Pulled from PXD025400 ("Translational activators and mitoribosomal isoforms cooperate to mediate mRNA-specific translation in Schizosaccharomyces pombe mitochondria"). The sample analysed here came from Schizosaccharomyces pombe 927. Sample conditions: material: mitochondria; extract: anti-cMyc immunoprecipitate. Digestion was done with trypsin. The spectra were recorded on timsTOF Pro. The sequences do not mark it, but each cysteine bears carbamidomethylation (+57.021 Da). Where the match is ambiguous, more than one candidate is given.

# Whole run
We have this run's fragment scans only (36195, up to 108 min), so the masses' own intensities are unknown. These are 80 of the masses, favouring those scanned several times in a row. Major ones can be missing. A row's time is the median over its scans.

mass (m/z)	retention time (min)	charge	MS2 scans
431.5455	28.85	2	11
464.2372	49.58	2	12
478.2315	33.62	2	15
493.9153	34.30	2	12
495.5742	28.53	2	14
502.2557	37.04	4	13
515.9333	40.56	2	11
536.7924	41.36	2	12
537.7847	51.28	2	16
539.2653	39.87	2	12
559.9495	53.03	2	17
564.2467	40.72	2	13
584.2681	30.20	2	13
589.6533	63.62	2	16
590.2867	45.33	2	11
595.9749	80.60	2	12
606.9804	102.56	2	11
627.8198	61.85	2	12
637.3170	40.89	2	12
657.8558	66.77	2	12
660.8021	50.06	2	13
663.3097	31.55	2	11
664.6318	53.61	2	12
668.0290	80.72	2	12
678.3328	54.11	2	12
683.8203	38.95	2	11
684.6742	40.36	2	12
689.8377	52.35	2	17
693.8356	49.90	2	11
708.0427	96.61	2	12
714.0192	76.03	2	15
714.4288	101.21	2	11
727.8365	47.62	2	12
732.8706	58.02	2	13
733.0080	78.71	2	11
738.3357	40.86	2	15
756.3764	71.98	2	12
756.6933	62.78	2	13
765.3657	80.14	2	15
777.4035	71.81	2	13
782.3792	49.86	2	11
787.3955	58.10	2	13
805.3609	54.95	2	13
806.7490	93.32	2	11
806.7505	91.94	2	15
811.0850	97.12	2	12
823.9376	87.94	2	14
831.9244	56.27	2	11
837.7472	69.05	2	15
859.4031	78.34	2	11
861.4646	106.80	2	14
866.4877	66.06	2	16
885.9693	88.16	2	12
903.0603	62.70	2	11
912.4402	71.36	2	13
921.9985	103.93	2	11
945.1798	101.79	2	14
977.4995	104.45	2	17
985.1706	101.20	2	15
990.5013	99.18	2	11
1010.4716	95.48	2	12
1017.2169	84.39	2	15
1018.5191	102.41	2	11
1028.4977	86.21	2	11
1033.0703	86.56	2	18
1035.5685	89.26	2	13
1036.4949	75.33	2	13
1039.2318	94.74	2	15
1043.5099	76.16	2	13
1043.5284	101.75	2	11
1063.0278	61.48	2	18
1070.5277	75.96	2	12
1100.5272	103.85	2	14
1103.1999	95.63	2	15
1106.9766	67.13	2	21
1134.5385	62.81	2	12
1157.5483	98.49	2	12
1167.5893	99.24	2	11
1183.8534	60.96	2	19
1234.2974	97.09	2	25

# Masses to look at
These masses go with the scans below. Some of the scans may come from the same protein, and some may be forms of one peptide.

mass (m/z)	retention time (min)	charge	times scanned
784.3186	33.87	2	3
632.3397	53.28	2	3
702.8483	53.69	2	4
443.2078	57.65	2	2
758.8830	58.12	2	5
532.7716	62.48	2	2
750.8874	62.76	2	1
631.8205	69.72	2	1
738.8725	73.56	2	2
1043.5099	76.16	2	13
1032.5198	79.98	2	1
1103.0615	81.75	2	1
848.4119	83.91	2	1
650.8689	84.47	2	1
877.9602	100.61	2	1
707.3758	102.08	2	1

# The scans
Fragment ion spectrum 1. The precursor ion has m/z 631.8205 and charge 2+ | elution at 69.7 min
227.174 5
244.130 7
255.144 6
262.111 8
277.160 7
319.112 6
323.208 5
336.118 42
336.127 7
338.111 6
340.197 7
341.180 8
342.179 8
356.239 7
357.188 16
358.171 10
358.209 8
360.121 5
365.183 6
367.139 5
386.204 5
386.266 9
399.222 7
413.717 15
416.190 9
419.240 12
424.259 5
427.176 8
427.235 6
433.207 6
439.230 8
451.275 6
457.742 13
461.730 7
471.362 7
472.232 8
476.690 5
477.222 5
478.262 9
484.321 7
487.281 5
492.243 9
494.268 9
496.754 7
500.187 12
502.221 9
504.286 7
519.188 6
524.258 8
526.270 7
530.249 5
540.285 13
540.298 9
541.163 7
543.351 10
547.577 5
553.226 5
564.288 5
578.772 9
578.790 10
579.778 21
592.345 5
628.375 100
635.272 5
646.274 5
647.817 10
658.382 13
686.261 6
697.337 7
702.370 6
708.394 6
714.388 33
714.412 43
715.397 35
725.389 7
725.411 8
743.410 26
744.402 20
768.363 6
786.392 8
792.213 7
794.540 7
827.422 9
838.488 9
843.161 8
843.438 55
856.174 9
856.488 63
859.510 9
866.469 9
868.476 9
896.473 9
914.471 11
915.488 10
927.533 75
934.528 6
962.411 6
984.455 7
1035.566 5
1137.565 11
Top candidate: DGYALDGSVLPR
Posterior probability: 90%
Protein: Putative agmatinase 1 (SPAC11D3.09, Q10088)
Labelled peaks:
| m/z | ion |
|---|---|
| 484.321 | y4 |
| 628.375 | y6 +GS |
| 743.410 | y7 +D |
| 856.488 | y8 +L |
| 927.533 | y9 +A |
| 336.118 | b3 +DGY |
| 635.272 | b6 +ALD |
| 255.144 | y2-NH3 |
| 725.389 | y7-H2O |
| 838.488 | y8-H2O |
| 502.221 | b5-H2O |
| 244.130 | internal GSV |

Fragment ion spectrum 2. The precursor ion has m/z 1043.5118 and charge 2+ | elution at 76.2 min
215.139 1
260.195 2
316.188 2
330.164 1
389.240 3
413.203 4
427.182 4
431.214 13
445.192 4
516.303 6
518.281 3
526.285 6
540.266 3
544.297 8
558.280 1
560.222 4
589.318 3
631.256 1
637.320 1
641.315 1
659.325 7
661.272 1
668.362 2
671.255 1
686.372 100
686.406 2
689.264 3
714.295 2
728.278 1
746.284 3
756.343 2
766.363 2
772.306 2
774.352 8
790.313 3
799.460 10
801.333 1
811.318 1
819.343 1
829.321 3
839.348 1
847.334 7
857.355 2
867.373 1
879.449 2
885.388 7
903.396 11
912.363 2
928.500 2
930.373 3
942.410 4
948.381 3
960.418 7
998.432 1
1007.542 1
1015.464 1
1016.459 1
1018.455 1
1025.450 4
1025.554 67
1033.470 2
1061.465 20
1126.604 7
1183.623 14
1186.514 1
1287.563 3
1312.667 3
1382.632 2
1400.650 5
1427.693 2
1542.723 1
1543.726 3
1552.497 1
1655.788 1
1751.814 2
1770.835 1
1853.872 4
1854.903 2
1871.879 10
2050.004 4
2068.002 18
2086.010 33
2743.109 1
Top candidate: TITDIDDEGTPEIPAEELK
Posterior probability: 99%
Protein: L-type lectin-like domain-containing protein C126.08c (SPCC126.08c, O94401)
Labelled peaks:
| m/z | ion |
|---|---|
| 260.195 | y2 +LK |
| 389.240 | y3 +E |
| 518.281 | y4 +E |
| 589.318 | y5 +A |
| 686.372 | y6 +P |
| 799.460 | y7 +I |
| 928.500 | y8 +E |
| 1025.554 | y9 +P |
| 1126.604 | y10 +T |
| 1183.623 | y11 +G |
| 1312.667 | y12 +E |
| 1427.693 | y13 +D |
| 1542.723 | y14 +D |
| 1655.788 | y15 +I |
| 1770.835 | y16 +D |
| 1871.879 | y17 +T |
| 215.139 | b2 +TI |
| 316.188 | b3 +T |
| 431.214 | b4 +D |
| 544.297 | b5 +I |
| 659.325 | b6 +D |
| 774.352 | b7 +D |
| 903.396 | b8 +E |
| 960.418 | b9 +G |
| 1061.465 | b10 +T |
| 1287.563 | b12 +PE |
| 1400.650 | b13 +I |
| 668.362 | y6-H2O |
| 1007.542 | y9-H2O |
| 1853.872 | y17-H2O |
| 413.203 | b4-H2O |
| 526.285 | b5-H2O |
| 641.315 | b6-H2O |
| 756.343 | b7-H2O |
| 885.388 | b8-H2O |
| 942.410 | b9-H2O |
| 1382.632 | b13-H2O |
| 516.303 | a5 |
| 1033.470 | a10 |
| 2086.010 | parent |
| 330.164 | internal ITD |
| 427.182 | internal PAEE |
| 445.192 | internal TDID |
| 540.266 | internal PAEEL |
| 637.320 | internal PEIPAE |

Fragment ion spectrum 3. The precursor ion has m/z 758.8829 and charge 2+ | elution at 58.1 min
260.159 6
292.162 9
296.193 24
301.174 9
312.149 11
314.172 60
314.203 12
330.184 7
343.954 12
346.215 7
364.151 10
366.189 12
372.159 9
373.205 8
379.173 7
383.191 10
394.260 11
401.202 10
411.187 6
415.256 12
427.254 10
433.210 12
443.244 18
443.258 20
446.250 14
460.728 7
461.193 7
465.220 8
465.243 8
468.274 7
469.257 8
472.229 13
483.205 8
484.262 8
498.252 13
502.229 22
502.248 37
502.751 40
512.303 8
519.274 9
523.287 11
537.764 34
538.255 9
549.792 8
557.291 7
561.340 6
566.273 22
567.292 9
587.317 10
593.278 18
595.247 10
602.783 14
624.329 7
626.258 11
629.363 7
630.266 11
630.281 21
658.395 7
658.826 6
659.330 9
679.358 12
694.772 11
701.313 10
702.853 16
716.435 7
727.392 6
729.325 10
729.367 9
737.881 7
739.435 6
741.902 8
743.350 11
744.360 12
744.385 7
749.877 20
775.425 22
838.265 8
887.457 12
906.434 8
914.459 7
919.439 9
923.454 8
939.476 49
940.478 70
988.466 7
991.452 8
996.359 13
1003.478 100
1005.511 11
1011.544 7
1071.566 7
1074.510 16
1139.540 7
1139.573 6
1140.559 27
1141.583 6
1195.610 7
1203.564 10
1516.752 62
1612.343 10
Top candidate: LSLEAPYINHGM[+15.9949]R
Posterior probability: 99%
Protein: L-type lectin-like domain-containing protein C126.08c (SPCC126.08c, O94401)
Labelled peaks:
| m/z | ion |
|---|---|
| 379.173 | y3 +GM[+15.9949]R |
| 630.281 | y5 +NH |
| 743.350 | y6 +I |
| 906.434 | y7 +Y |
| 1003.478 | y8 +P |
| 502.248 | y8^2+ |
| 1074.510 | y9 +A |
| 537.764 | y9^2+ |
| 1203.564 | y10 +E |
| 658.826 | y11^2+ +L |
| 314.203 | b3 +LSL |
| 443.244 | b4 +E |
| 1195.610 | b11 |
| 939.476 | y8-CH4SO |
| 593.278 | y10-H2O^2+ |
| 296.193 | b3-H2O |
| 415.256 | a4 |
| 749.877 | parent-H2O^2+ |
| 1516.752 | parent |
| 314.172 | internal LEA |
| 401.202 | internal SLEA |
| 502.751 | y8^2+ isotope |
| 659.330 | y11^2+ isotope |

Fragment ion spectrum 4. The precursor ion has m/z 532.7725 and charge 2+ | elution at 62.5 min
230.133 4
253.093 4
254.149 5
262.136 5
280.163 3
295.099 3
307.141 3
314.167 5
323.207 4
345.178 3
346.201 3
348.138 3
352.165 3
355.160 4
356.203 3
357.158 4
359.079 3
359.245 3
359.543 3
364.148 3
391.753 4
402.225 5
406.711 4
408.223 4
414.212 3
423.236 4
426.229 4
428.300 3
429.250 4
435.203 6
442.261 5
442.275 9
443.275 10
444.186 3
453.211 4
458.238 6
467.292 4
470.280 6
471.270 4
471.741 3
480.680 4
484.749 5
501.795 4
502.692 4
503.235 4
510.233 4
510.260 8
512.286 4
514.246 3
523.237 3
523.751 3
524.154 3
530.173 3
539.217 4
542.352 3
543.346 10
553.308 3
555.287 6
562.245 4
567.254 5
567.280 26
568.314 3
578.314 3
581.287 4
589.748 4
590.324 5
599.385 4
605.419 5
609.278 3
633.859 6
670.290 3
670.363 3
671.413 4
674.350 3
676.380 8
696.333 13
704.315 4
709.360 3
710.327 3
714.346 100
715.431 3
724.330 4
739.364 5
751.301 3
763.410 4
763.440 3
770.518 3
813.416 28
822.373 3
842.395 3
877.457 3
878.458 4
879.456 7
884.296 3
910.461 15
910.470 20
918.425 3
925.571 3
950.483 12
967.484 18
Top candidate: PGPVFGFTDK
Posterior probability: 99%
Protein: L-type lectin-like domain-containing protein C126.08c (SPCC126.08c, O94401)
Labelled peaks:
| m/z | ion |
|---|---|
| 262.136 | y2 +DK |
| 510.260 | y4 +FT |
| 567.280 | y5 +G |
| 714.346 | y6 +F |
| 813.416 | y7 +V |
| 910.470 | y8 +P |
| 967.484 | y9 +G |
| 555.287 | b6 |
| 918.425 | b9 +FTD |
| 345.178 | y3-H2O |
| 696.333 | y6-H2O |
| 254.149 | internal GPV |
| 352.165 | internal FGF |
| 364.148 | internal FTD |
| 453.211 | internal FGFT |

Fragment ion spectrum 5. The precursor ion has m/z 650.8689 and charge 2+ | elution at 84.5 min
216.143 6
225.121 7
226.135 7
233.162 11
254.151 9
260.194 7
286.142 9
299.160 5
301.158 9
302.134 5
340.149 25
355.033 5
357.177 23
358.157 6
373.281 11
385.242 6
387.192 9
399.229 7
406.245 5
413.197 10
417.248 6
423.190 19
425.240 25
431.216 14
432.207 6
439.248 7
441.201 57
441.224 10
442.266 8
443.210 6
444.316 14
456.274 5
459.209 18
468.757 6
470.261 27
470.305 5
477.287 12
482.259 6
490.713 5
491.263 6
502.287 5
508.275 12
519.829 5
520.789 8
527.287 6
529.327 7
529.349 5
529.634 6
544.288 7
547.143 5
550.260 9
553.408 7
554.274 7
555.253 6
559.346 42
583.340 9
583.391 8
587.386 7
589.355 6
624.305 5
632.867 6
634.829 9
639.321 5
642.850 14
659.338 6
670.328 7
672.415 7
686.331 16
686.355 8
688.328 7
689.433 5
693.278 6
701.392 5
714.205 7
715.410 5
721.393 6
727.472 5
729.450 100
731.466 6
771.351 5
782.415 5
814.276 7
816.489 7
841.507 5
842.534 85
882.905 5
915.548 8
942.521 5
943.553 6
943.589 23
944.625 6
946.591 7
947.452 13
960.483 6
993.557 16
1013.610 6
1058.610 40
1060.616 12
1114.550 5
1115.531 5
Top candidate: EIDTIGIDAIIK
Posterior probability: 99%
Protein: Putative agmatinase 1 (SPAC11D3.09, Q10088)
Labelled peaks:
| m/z | ion |
|---|---|
| 260.194 | y2 +IK |
| 373.281 | y3 +I |
| 444.316 | y4 +A |
| 559.346 | y5 +D |
| 729.450 | y7 +GI |
| 842.534 | y8 +I |
| 943.589 | y9 +T |
| 1058.610 | y10 +D |
| 358.157 | b3 +EID |
| 459.209 | b4 +T |
| 225.121 | b2-H2O |
| 340.149 | b3-H2O |
| 441.201 | b4-H2O |
| 431.216 | a4 |
| 357.177 | internal GIDA |
| 385.242 | internal TIGI |

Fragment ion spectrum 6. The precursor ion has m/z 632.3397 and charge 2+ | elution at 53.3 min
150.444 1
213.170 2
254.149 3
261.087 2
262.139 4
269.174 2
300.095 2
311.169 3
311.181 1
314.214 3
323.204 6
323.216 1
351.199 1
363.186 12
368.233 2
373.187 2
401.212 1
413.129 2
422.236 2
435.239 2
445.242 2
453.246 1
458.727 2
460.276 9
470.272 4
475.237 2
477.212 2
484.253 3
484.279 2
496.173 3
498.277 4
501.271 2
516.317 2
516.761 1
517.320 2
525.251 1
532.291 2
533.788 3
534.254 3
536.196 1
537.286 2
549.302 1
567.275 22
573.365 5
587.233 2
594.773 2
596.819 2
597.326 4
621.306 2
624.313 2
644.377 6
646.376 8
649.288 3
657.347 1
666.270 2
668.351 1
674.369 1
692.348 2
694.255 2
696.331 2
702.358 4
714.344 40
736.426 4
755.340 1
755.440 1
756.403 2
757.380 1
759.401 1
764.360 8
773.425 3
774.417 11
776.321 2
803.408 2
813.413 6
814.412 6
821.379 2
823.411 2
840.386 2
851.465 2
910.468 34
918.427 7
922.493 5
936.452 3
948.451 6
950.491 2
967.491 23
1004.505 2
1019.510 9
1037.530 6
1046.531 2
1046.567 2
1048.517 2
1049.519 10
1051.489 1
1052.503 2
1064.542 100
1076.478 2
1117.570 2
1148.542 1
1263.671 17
Compared with scan 4, this peptide measures about 199.13 Da heavier. Recurring here: that scan's y2, y5, y6, y7, y8 and y9. Shifted by that mass: scan 4's b9 to 1117.570 (b11 here).
Top candidate: AKPGPVFGFTDK
Posterior probability: 99%
Protein: L-type lectin-like domain-containing protein C126.08c (SPCC126.08c, O94401)
Labelled peaks:
| m/z | ion |
|---|---|
| 262.139 | y2 +DK |
| 363.186 | y3 +T |
| 567.275 | y5 +GF |
| 714.344 | y6 +F |
| 813.413 | y7 +V |
| 910.468 | y8 +P |
| 967.491 | y9 +G |
| 484.253 | y9^2+ |
| 1064.542 | y10 +P |
| 596.819 | y11^2+ +K |
| 1117.570 | b11 |
| 696.331 | y6-H2O |
| 475.237 | y9-H2O^2+ |
| 1046.531 | y10-H2O |
| 736.426 | b8-H2O |
| 1263.671 | parent |
| 254.149 | internal GPV |
| 814.412 | y7 isotope |

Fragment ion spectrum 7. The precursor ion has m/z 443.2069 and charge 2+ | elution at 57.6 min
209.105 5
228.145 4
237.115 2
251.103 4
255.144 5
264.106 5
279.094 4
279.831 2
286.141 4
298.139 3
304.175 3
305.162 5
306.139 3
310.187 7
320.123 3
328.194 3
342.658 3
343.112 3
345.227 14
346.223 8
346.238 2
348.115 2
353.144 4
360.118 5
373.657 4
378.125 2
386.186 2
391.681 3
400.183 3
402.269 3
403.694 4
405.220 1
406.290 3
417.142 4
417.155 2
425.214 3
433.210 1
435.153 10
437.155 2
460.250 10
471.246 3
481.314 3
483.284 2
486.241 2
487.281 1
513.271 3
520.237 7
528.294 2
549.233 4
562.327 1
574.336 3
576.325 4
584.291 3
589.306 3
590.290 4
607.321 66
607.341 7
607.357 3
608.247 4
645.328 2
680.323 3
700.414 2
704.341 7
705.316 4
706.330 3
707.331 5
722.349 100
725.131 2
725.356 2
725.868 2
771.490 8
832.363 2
Top candidate: YDFDGLR
Posterior probability: 99%
Protein: Alpha-amylase 3 (aah3, Q9Y7S9)
Labelled peaks:
| m/z | ion |
|---|---|
| 345.227 | y3 +GLR |
| 460.250 | y4 +D |
| 607.321 | y5 +F |
| 722.349 | y6 +D |
| 279.094 | b2 +YD |
| 328.194 | y3-NH3 |
| 589.306 | y5-H2O |
| 590.290 | y5-NH3 |
| 704.341 | y6-H2O |
| 705.316 | y6-NH3 |
| 251.103 | a2 |
| 286.141 | internal DGL |
| 320.123 | internal FDG |
| 433.210 | internal FDGL |
| 435.153 | internal DFDG |

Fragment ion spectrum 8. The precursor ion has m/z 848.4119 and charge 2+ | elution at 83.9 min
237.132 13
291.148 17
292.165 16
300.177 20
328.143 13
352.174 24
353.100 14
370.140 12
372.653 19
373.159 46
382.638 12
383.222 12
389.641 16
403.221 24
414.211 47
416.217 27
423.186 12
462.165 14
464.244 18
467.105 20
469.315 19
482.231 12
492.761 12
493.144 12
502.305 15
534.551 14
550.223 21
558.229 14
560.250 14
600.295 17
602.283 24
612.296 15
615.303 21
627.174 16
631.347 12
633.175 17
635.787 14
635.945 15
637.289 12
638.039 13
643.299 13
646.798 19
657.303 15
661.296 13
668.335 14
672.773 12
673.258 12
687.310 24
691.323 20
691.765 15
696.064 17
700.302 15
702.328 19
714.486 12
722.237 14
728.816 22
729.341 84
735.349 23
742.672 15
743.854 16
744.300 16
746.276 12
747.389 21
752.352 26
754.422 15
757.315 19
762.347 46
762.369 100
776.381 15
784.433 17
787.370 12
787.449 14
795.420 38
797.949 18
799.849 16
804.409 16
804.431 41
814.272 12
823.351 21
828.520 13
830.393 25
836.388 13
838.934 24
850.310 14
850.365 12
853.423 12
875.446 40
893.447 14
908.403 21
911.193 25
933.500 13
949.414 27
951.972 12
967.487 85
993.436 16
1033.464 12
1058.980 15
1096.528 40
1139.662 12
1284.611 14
Top candidate: NLWWEYGGSTVIDR
Posterior probability: 90%
Protein: L-type lectin-like domain-containing protein C126.08c (SPCC126.08c, O94401)
Labelled peaks:
| m/z | ion |
|---|---|
| 502.305 | y4 |
| 747.389 | y7 +GST |
| 804.431 | y8 +G |
| 967.487 | y9 +Y |
| 1096.528 | y10 +E |
| 414.211 | b3 +NLW |
| 600.295 | b4 +W |
| 729.341 | b5 +E |
| 949.414 | b7 +YG |

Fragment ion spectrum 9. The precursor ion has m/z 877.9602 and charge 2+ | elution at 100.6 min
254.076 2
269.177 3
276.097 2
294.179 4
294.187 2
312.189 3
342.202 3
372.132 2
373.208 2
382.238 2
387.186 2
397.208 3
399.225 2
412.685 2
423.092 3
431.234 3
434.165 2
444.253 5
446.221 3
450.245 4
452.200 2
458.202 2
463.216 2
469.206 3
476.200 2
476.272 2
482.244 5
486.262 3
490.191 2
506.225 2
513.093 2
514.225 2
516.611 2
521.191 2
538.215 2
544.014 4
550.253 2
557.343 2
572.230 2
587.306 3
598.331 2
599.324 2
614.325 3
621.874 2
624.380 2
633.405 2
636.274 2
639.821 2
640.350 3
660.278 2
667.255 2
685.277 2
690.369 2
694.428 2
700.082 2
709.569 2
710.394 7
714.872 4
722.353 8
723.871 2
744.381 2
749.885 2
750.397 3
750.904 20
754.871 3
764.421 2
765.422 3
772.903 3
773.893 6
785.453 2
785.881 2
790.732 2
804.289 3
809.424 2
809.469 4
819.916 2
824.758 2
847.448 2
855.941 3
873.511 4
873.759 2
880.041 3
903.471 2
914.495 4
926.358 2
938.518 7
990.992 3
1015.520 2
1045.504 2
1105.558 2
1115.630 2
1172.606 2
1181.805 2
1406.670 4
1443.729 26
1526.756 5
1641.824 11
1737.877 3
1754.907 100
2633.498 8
Top candidate: LPTPSSSFEVLFQFR
Posterior probability: 99%
Protein: L-type lectin-like domain-containing protein C126.08c (SPCC126.08c, O94401)
Labelled peaks:
| m/z | ion |
|---|---|
| 450.245 | y3 +QFR |
| 710.394 | y5 +LF |
| 809.469 | y6 +V |
| 938.518 | y7 +E |
| 1172.606 | y9 +SF |
| 1443.729 | y12 +PSS |
| 722.353 | y12^2+ |
| 772.903 | y13^2+ +T |
| 1641.824 | y14 +P |
| 312.189 | b3 +LPT |
| 1045.504 | b10 |
| 1526.756 | y13-H2O |
| 294.179 | b3-H2O |
| 1754.907 | parent |
| 342.202 | internal EVL |
| 463.216 | internal SFEV |
| 506.225 | internal PSSSF |

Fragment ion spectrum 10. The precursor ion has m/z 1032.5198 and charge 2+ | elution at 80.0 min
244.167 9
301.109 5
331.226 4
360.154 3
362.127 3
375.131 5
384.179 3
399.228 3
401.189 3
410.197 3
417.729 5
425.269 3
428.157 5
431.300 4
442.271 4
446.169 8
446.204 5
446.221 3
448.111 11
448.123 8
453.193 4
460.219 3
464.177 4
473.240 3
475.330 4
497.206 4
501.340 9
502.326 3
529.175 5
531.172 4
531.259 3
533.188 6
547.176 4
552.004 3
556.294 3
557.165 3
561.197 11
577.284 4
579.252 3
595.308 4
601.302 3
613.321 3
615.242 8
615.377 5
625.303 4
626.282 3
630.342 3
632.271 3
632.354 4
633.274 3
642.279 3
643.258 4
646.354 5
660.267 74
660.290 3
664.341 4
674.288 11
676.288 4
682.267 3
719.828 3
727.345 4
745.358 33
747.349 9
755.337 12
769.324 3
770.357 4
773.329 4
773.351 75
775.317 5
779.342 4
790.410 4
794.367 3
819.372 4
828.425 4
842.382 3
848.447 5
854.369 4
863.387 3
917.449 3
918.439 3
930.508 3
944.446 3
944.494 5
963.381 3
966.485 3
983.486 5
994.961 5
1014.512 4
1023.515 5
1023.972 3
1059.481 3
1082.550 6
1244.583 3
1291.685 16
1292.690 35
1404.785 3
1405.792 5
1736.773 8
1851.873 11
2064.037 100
Top candidate: IVDCGDIPLTSYDNAVAIK
Posterior probability: 90%
Protein: Putative agmatinase 1 (SPAC11D3.09, Q10088)
Labelled peaks:
| m/z | ion |
|---|---|
| 501.340 | y5 |
| 615.377 | y6 +N |
| 1291.685 | y12 |
| 646.354 | y12^2+ |
| 1404.785 | y13 +I |
| 1851.873 | y17 |
| 660.267 | b6 |
| 773.351 | b7 +I |
| 983.486 | b9 +PL |
| 917.449 | y17-H2O^2+ |
| 755.337 | b7-H2O |
| 632.271 | a6 |
| 745.358 | a7 |
| 1023.515 | parent-H2O^2+ |
| 2064.037 | parent |
| 375.131 | internal VDC |
| 446.169 | internal CGDI |
| 448.111 | internal DCGD |
| 464.177 | internal YDNA |
| 1405.792 | y13 isotope |

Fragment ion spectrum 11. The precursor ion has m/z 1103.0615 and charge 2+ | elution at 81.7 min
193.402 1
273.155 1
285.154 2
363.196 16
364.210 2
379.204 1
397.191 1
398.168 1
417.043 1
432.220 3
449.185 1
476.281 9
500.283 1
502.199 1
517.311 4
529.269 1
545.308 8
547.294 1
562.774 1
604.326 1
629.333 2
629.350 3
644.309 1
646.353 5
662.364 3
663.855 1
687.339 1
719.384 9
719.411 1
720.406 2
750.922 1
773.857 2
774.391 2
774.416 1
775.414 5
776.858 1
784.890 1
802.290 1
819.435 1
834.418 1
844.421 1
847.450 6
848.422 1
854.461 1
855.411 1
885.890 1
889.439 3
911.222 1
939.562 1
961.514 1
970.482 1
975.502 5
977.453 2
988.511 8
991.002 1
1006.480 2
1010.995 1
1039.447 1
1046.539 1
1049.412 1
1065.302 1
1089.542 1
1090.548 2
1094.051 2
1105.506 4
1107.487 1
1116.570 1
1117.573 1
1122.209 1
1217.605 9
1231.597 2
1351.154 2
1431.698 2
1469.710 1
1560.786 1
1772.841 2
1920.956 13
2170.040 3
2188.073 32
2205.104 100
Top candidate: NGIFLTQDVQNQQGWISTR
Posterior probability: 99%
Protein: L-type lectin-like domain-containing protein C126.08c (SPCC126.08c, O94401)
Labelled peaks:
| m/z | ion |
|---|---|
| 363.196 | y3 +STR |
| 476.281 | y4 +I |
| 662.364 | y5 +W |
| 719.384 | y6 +G |
| 847.450 | y7 +Q |
| 975.502 | y8 +Q |
| 1089.542 | y9 +N |
| 1217.605 | y10 +Q |
| 1431.698 | y12 +DV |
| 1920.956 | y16 |
| 285.154 | b3 +NGI |
| 432.220 | b4 +F |
| 545.308 | b5 +L |
| 646.353 | b6 +T |
| 774.416 | b7 +Q |
| 889.439 | b8 +D |
| 988.511 | b9 +V |
| 1116.570 | b10 +Q |
| 629.333 | b6-NH3 |
| 1469.710 | b13-NH3 |
| 517.311 | a5 |
| 1094.051 | parent-H2O^2+ |
| 2205.104 | parent |
| 1090.548 | y9 isotope |

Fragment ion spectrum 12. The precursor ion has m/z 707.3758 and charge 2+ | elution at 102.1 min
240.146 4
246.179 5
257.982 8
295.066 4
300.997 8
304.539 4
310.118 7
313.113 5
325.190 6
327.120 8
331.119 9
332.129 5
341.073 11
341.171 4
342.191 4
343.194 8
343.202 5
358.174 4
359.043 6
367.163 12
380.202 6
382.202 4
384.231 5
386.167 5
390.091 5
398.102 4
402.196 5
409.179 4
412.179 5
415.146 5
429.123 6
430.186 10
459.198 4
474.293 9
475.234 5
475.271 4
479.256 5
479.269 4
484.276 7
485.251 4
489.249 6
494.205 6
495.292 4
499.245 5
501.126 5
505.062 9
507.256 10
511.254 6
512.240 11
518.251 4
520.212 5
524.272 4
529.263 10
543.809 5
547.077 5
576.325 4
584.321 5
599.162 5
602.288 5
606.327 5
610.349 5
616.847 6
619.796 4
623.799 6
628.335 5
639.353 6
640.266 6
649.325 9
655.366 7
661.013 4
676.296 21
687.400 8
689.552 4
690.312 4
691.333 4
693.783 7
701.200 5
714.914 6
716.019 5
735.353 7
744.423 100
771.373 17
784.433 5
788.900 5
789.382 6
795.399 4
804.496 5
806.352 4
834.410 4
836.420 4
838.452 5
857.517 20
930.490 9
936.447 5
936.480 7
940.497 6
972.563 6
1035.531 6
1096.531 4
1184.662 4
Top candidate: none found

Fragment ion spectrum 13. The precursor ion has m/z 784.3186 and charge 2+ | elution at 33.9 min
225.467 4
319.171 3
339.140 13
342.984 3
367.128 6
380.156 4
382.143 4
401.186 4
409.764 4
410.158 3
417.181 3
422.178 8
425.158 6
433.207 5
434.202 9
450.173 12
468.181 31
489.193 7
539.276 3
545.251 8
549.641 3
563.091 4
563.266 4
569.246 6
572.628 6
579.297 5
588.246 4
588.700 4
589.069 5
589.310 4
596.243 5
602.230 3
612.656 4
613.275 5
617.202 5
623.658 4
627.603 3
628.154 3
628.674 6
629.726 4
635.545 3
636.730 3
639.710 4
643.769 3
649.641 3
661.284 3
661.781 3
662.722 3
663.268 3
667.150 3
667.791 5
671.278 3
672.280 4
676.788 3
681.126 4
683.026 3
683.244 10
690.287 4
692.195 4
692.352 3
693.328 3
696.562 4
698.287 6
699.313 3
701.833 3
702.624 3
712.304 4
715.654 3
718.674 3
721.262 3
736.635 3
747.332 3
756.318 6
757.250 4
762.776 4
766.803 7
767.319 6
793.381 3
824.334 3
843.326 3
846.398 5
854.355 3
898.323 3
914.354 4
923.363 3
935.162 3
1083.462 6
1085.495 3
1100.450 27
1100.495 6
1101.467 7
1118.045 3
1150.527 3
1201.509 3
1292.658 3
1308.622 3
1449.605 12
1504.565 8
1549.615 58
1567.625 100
Top candidate: GDGHTPYDYENDGK
Posterior probability: 90%
Protein: L-type lectin-like domain-containing protein C126.08c (SPCC126.08c, O94401)
Labelled peaks:
| m/z | ion |
|---|---|
| 433.207 | y4 |
| 1100.450 | y9 |
| 1201.509 | y10 +T |
| 698.287 | y12^2+ +GH |
| 468.181 | b5 |
| 843.326 | b8 +PYD |
| 450.173 | b5-H2O |
| 1567.625 | parent |

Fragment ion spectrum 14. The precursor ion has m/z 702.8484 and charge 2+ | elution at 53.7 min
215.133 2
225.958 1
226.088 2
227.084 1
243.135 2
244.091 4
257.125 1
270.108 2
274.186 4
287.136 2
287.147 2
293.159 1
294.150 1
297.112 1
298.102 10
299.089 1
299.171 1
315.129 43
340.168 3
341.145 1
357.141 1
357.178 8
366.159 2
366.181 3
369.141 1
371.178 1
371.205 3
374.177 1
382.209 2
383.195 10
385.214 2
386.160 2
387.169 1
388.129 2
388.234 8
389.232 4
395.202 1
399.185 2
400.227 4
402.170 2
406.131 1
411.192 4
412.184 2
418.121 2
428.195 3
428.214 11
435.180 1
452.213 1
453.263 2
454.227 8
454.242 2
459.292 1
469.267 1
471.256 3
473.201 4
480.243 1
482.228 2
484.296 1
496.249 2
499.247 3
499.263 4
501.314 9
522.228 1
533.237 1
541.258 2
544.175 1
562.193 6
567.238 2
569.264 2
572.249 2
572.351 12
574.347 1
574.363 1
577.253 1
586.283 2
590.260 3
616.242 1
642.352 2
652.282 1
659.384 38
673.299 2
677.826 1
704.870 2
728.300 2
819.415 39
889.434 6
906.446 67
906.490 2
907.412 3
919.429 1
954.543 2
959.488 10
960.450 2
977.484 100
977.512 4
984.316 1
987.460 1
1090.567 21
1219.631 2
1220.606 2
Top candidate: ANEIASCSALNVR
Posterior probability: 99%
Protein: L-type lectin-like domain-containing protein C126.08c (SPCC126.08c, O94401)
Labelled peaks:
| m/z | ion |
|---|---|
| 274.186 | y2 +VR |
| 388.234 | y3 +N |
| 501.314 | y4 +L |
| 572.351 | y5 +A |
| 659.384 | y6 +S |
| 819.415 | y7 +C |
| 906.446 | y8 +S |
| 977.484 | y9 +A |
| 1090.567 | y10 +I |
| 315.129 | b3 +ANE |
| 428.214 | b4 +I |
| 499.247 | b5 +A |
| 586.283 | b6 +S |
| 371.205 | y3-NH3 |
| 642.352 | y6-NH3 |
| 960.450 | y9-NH3 |
| 480.243 | y9-H2O^2+ |
| 298.102 | b3-NH3 |
| 482.228 | b5-NH3 |
| 728.300 | b7-H2O |
| 287.136 | a3 |
| 471.256 | a5 |
| 243.135 | internal EI |
| 244.091 | internal NE |
| 299.171 | internal ALN |
| 357.178 | internal NEI |

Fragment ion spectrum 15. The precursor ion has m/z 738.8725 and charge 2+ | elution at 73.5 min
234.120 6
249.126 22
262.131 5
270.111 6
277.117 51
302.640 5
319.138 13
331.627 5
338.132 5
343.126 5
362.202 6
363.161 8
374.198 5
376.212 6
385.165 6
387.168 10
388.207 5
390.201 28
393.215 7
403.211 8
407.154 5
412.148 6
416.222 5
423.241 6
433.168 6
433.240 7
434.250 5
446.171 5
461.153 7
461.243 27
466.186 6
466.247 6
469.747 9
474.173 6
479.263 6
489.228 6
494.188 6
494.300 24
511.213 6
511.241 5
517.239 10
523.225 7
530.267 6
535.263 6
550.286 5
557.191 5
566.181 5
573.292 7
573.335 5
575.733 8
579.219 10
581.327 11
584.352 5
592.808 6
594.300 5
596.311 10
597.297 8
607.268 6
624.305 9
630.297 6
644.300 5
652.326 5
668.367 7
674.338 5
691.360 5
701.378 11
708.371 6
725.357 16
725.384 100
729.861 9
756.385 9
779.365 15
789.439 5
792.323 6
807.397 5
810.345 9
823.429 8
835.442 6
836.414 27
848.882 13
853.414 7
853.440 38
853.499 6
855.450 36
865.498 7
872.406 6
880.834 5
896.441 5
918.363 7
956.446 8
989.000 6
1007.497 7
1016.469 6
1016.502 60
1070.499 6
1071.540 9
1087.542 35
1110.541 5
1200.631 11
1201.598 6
Top candidate: FEIAYQGSSSFIK
Posterior probability: 99%
Protein: L-type lectin-like domain-containing protein C126.08c (SPCC126.08c, O94401)
Labelled peaks:
| m/z | ion |
|---|---|
| 494.300 | y4 |
| 581.327 | y5 +S |
| 668.367 | y6 +S |
| 725.384 | y7 +G |
| 853.440 | y8 +Q |
| 1016.502 | y9 +Y |
| 1087.542 | y10 +A |
| 1200.631 | y11 +I |
| 277.117 | b2 +FE |
| 390.201 | b3 +I |
| 461.243 | b4 +A |
| 624.305 | b5 +Y |
| 1070.499 | b10 |
| 835.442 | y8-H2O |
| 836.414 | y8-NH3 |
| 535.263 | y10-H2O^2+ |
| 249.126 | a2 |
| 362.202 | a3 |
| 596.311 | a5 |
| 729.861 | parent-H2O^2+ |

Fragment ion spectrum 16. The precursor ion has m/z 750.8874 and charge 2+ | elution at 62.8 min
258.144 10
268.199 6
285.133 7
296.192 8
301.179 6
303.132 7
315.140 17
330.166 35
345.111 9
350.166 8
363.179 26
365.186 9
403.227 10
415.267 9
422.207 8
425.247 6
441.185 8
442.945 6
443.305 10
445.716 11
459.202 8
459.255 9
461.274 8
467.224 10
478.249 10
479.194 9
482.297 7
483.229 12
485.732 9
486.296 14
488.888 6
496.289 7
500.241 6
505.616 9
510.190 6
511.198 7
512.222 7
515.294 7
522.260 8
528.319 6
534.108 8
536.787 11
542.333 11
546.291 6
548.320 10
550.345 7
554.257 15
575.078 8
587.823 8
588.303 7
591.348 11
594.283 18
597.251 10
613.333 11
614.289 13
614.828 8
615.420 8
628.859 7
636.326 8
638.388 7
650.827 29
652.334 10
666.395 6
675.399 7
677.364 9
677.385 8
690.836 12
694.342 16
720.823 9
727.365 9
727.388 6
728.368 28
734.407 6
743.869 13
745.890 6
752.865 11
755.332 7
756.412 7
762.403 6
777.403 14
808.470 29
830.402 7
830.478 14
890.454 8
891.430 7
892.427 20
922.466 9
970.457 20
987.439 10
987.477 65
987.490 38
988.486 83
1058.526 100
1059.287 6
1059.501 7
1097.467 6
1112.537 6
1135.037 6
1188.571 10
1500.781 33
Compared with scan 3, this peptide measures about 15.99 Da lighter. Shifted by that mass: that scan's y3 to 363.179, y5 to 614.289, y6 to 727.365, y8 to 987.477, y9 to 1058.526.
Top candidate: LSLEAPYINHGMR
Posterior probability: 99%
Protein: L-type lectin-like domain-containing protein C126.08c (SPCC126.08c, O94401)
Labelled peaks:
| m/z | ion |
|---|---|
| 363.179 | y3 +GMR |
| 500.241 | y4 +H |
| 614.289 | y5 +N |
| 727.365 | y6 +I |
| 445.716 | y7^2+ +Y |
| 987.477 | y8 +P |
| 1058.526 | y9 +A |
| 594.283 | y10^2+ +E |
| 650.827 | y11^2+ +L |
| 694.342 | y12^2+ +S |
| 597.251 | y5-NH3 |
| 970.457 | y8-NH3 |
| 485.732 | y8-NH3^2+ |
| 296.192 | b3-H2O |
| 425.247 | b4-H2O |
| 330.166 | internal SLE |

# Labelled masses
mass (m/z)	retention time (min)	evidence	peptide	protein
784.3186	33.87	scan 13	GDGHTPYDYENDGK	SPCC126.08c
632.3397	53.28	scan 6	AKPGPVFGFTDK	SPCC126.08c
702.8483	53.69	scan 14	ANEIASCSALNVR	SPCC126.08c
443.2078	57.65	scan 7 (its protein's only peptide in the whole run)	YDFDGLR	aah3 (rests on one peptide)
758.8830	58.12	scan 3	LSLEAPYINHGM[+15.9949]R	SPCC126.08c
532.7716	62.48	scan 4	PGPVFGFTDK	SPCC126.08c
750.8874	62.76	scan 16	LSLEAPYINHGMR	SPCC126.08c
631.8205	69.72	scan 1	DGYALDGSVLPR	SPAC11D3.09
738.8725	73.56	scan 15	FEIAYQGSSSFIK	SPCC126.08c
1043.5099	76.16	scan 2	TITDIDDEGTPEIPAEELK	SPCC126.08c
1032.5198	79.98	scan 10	IVDCGDIPLTSYDNAVAIK	SPAC11D3.09
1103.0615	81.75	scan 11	NGIFLTQDVQNQQGWISTR	SPCC126.08c
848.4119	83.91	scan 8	NLWWEYGGSTVIDR	SPCC126.08c
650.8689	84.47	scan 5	EIDTIGIDAIIK	SPAC11D3.09
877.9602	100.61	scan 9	LPTPSSSFEVLFQFR	SPCC126.08c
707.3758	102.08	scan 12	unlabelled	-

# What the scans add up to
- Scans 1, 5 and 10: 3 peptides of Putative agmatinase 1 (SPAC11D3.09, Q10088). These scans cover residues 128-146, 167-178 and 280-291 of its 394 residues.
- Scans 2, 3, 4, 6, 8, 9, 11, 13, 14, 15 and 16: 10 peptides of L-type lectin-like domain-containing protein C126.08c (SPCC126.08c, O94401). These scans cover residues 30-56, 58-91, 113-124, 152-178, 198-210 and 247-265 of its 312 residues.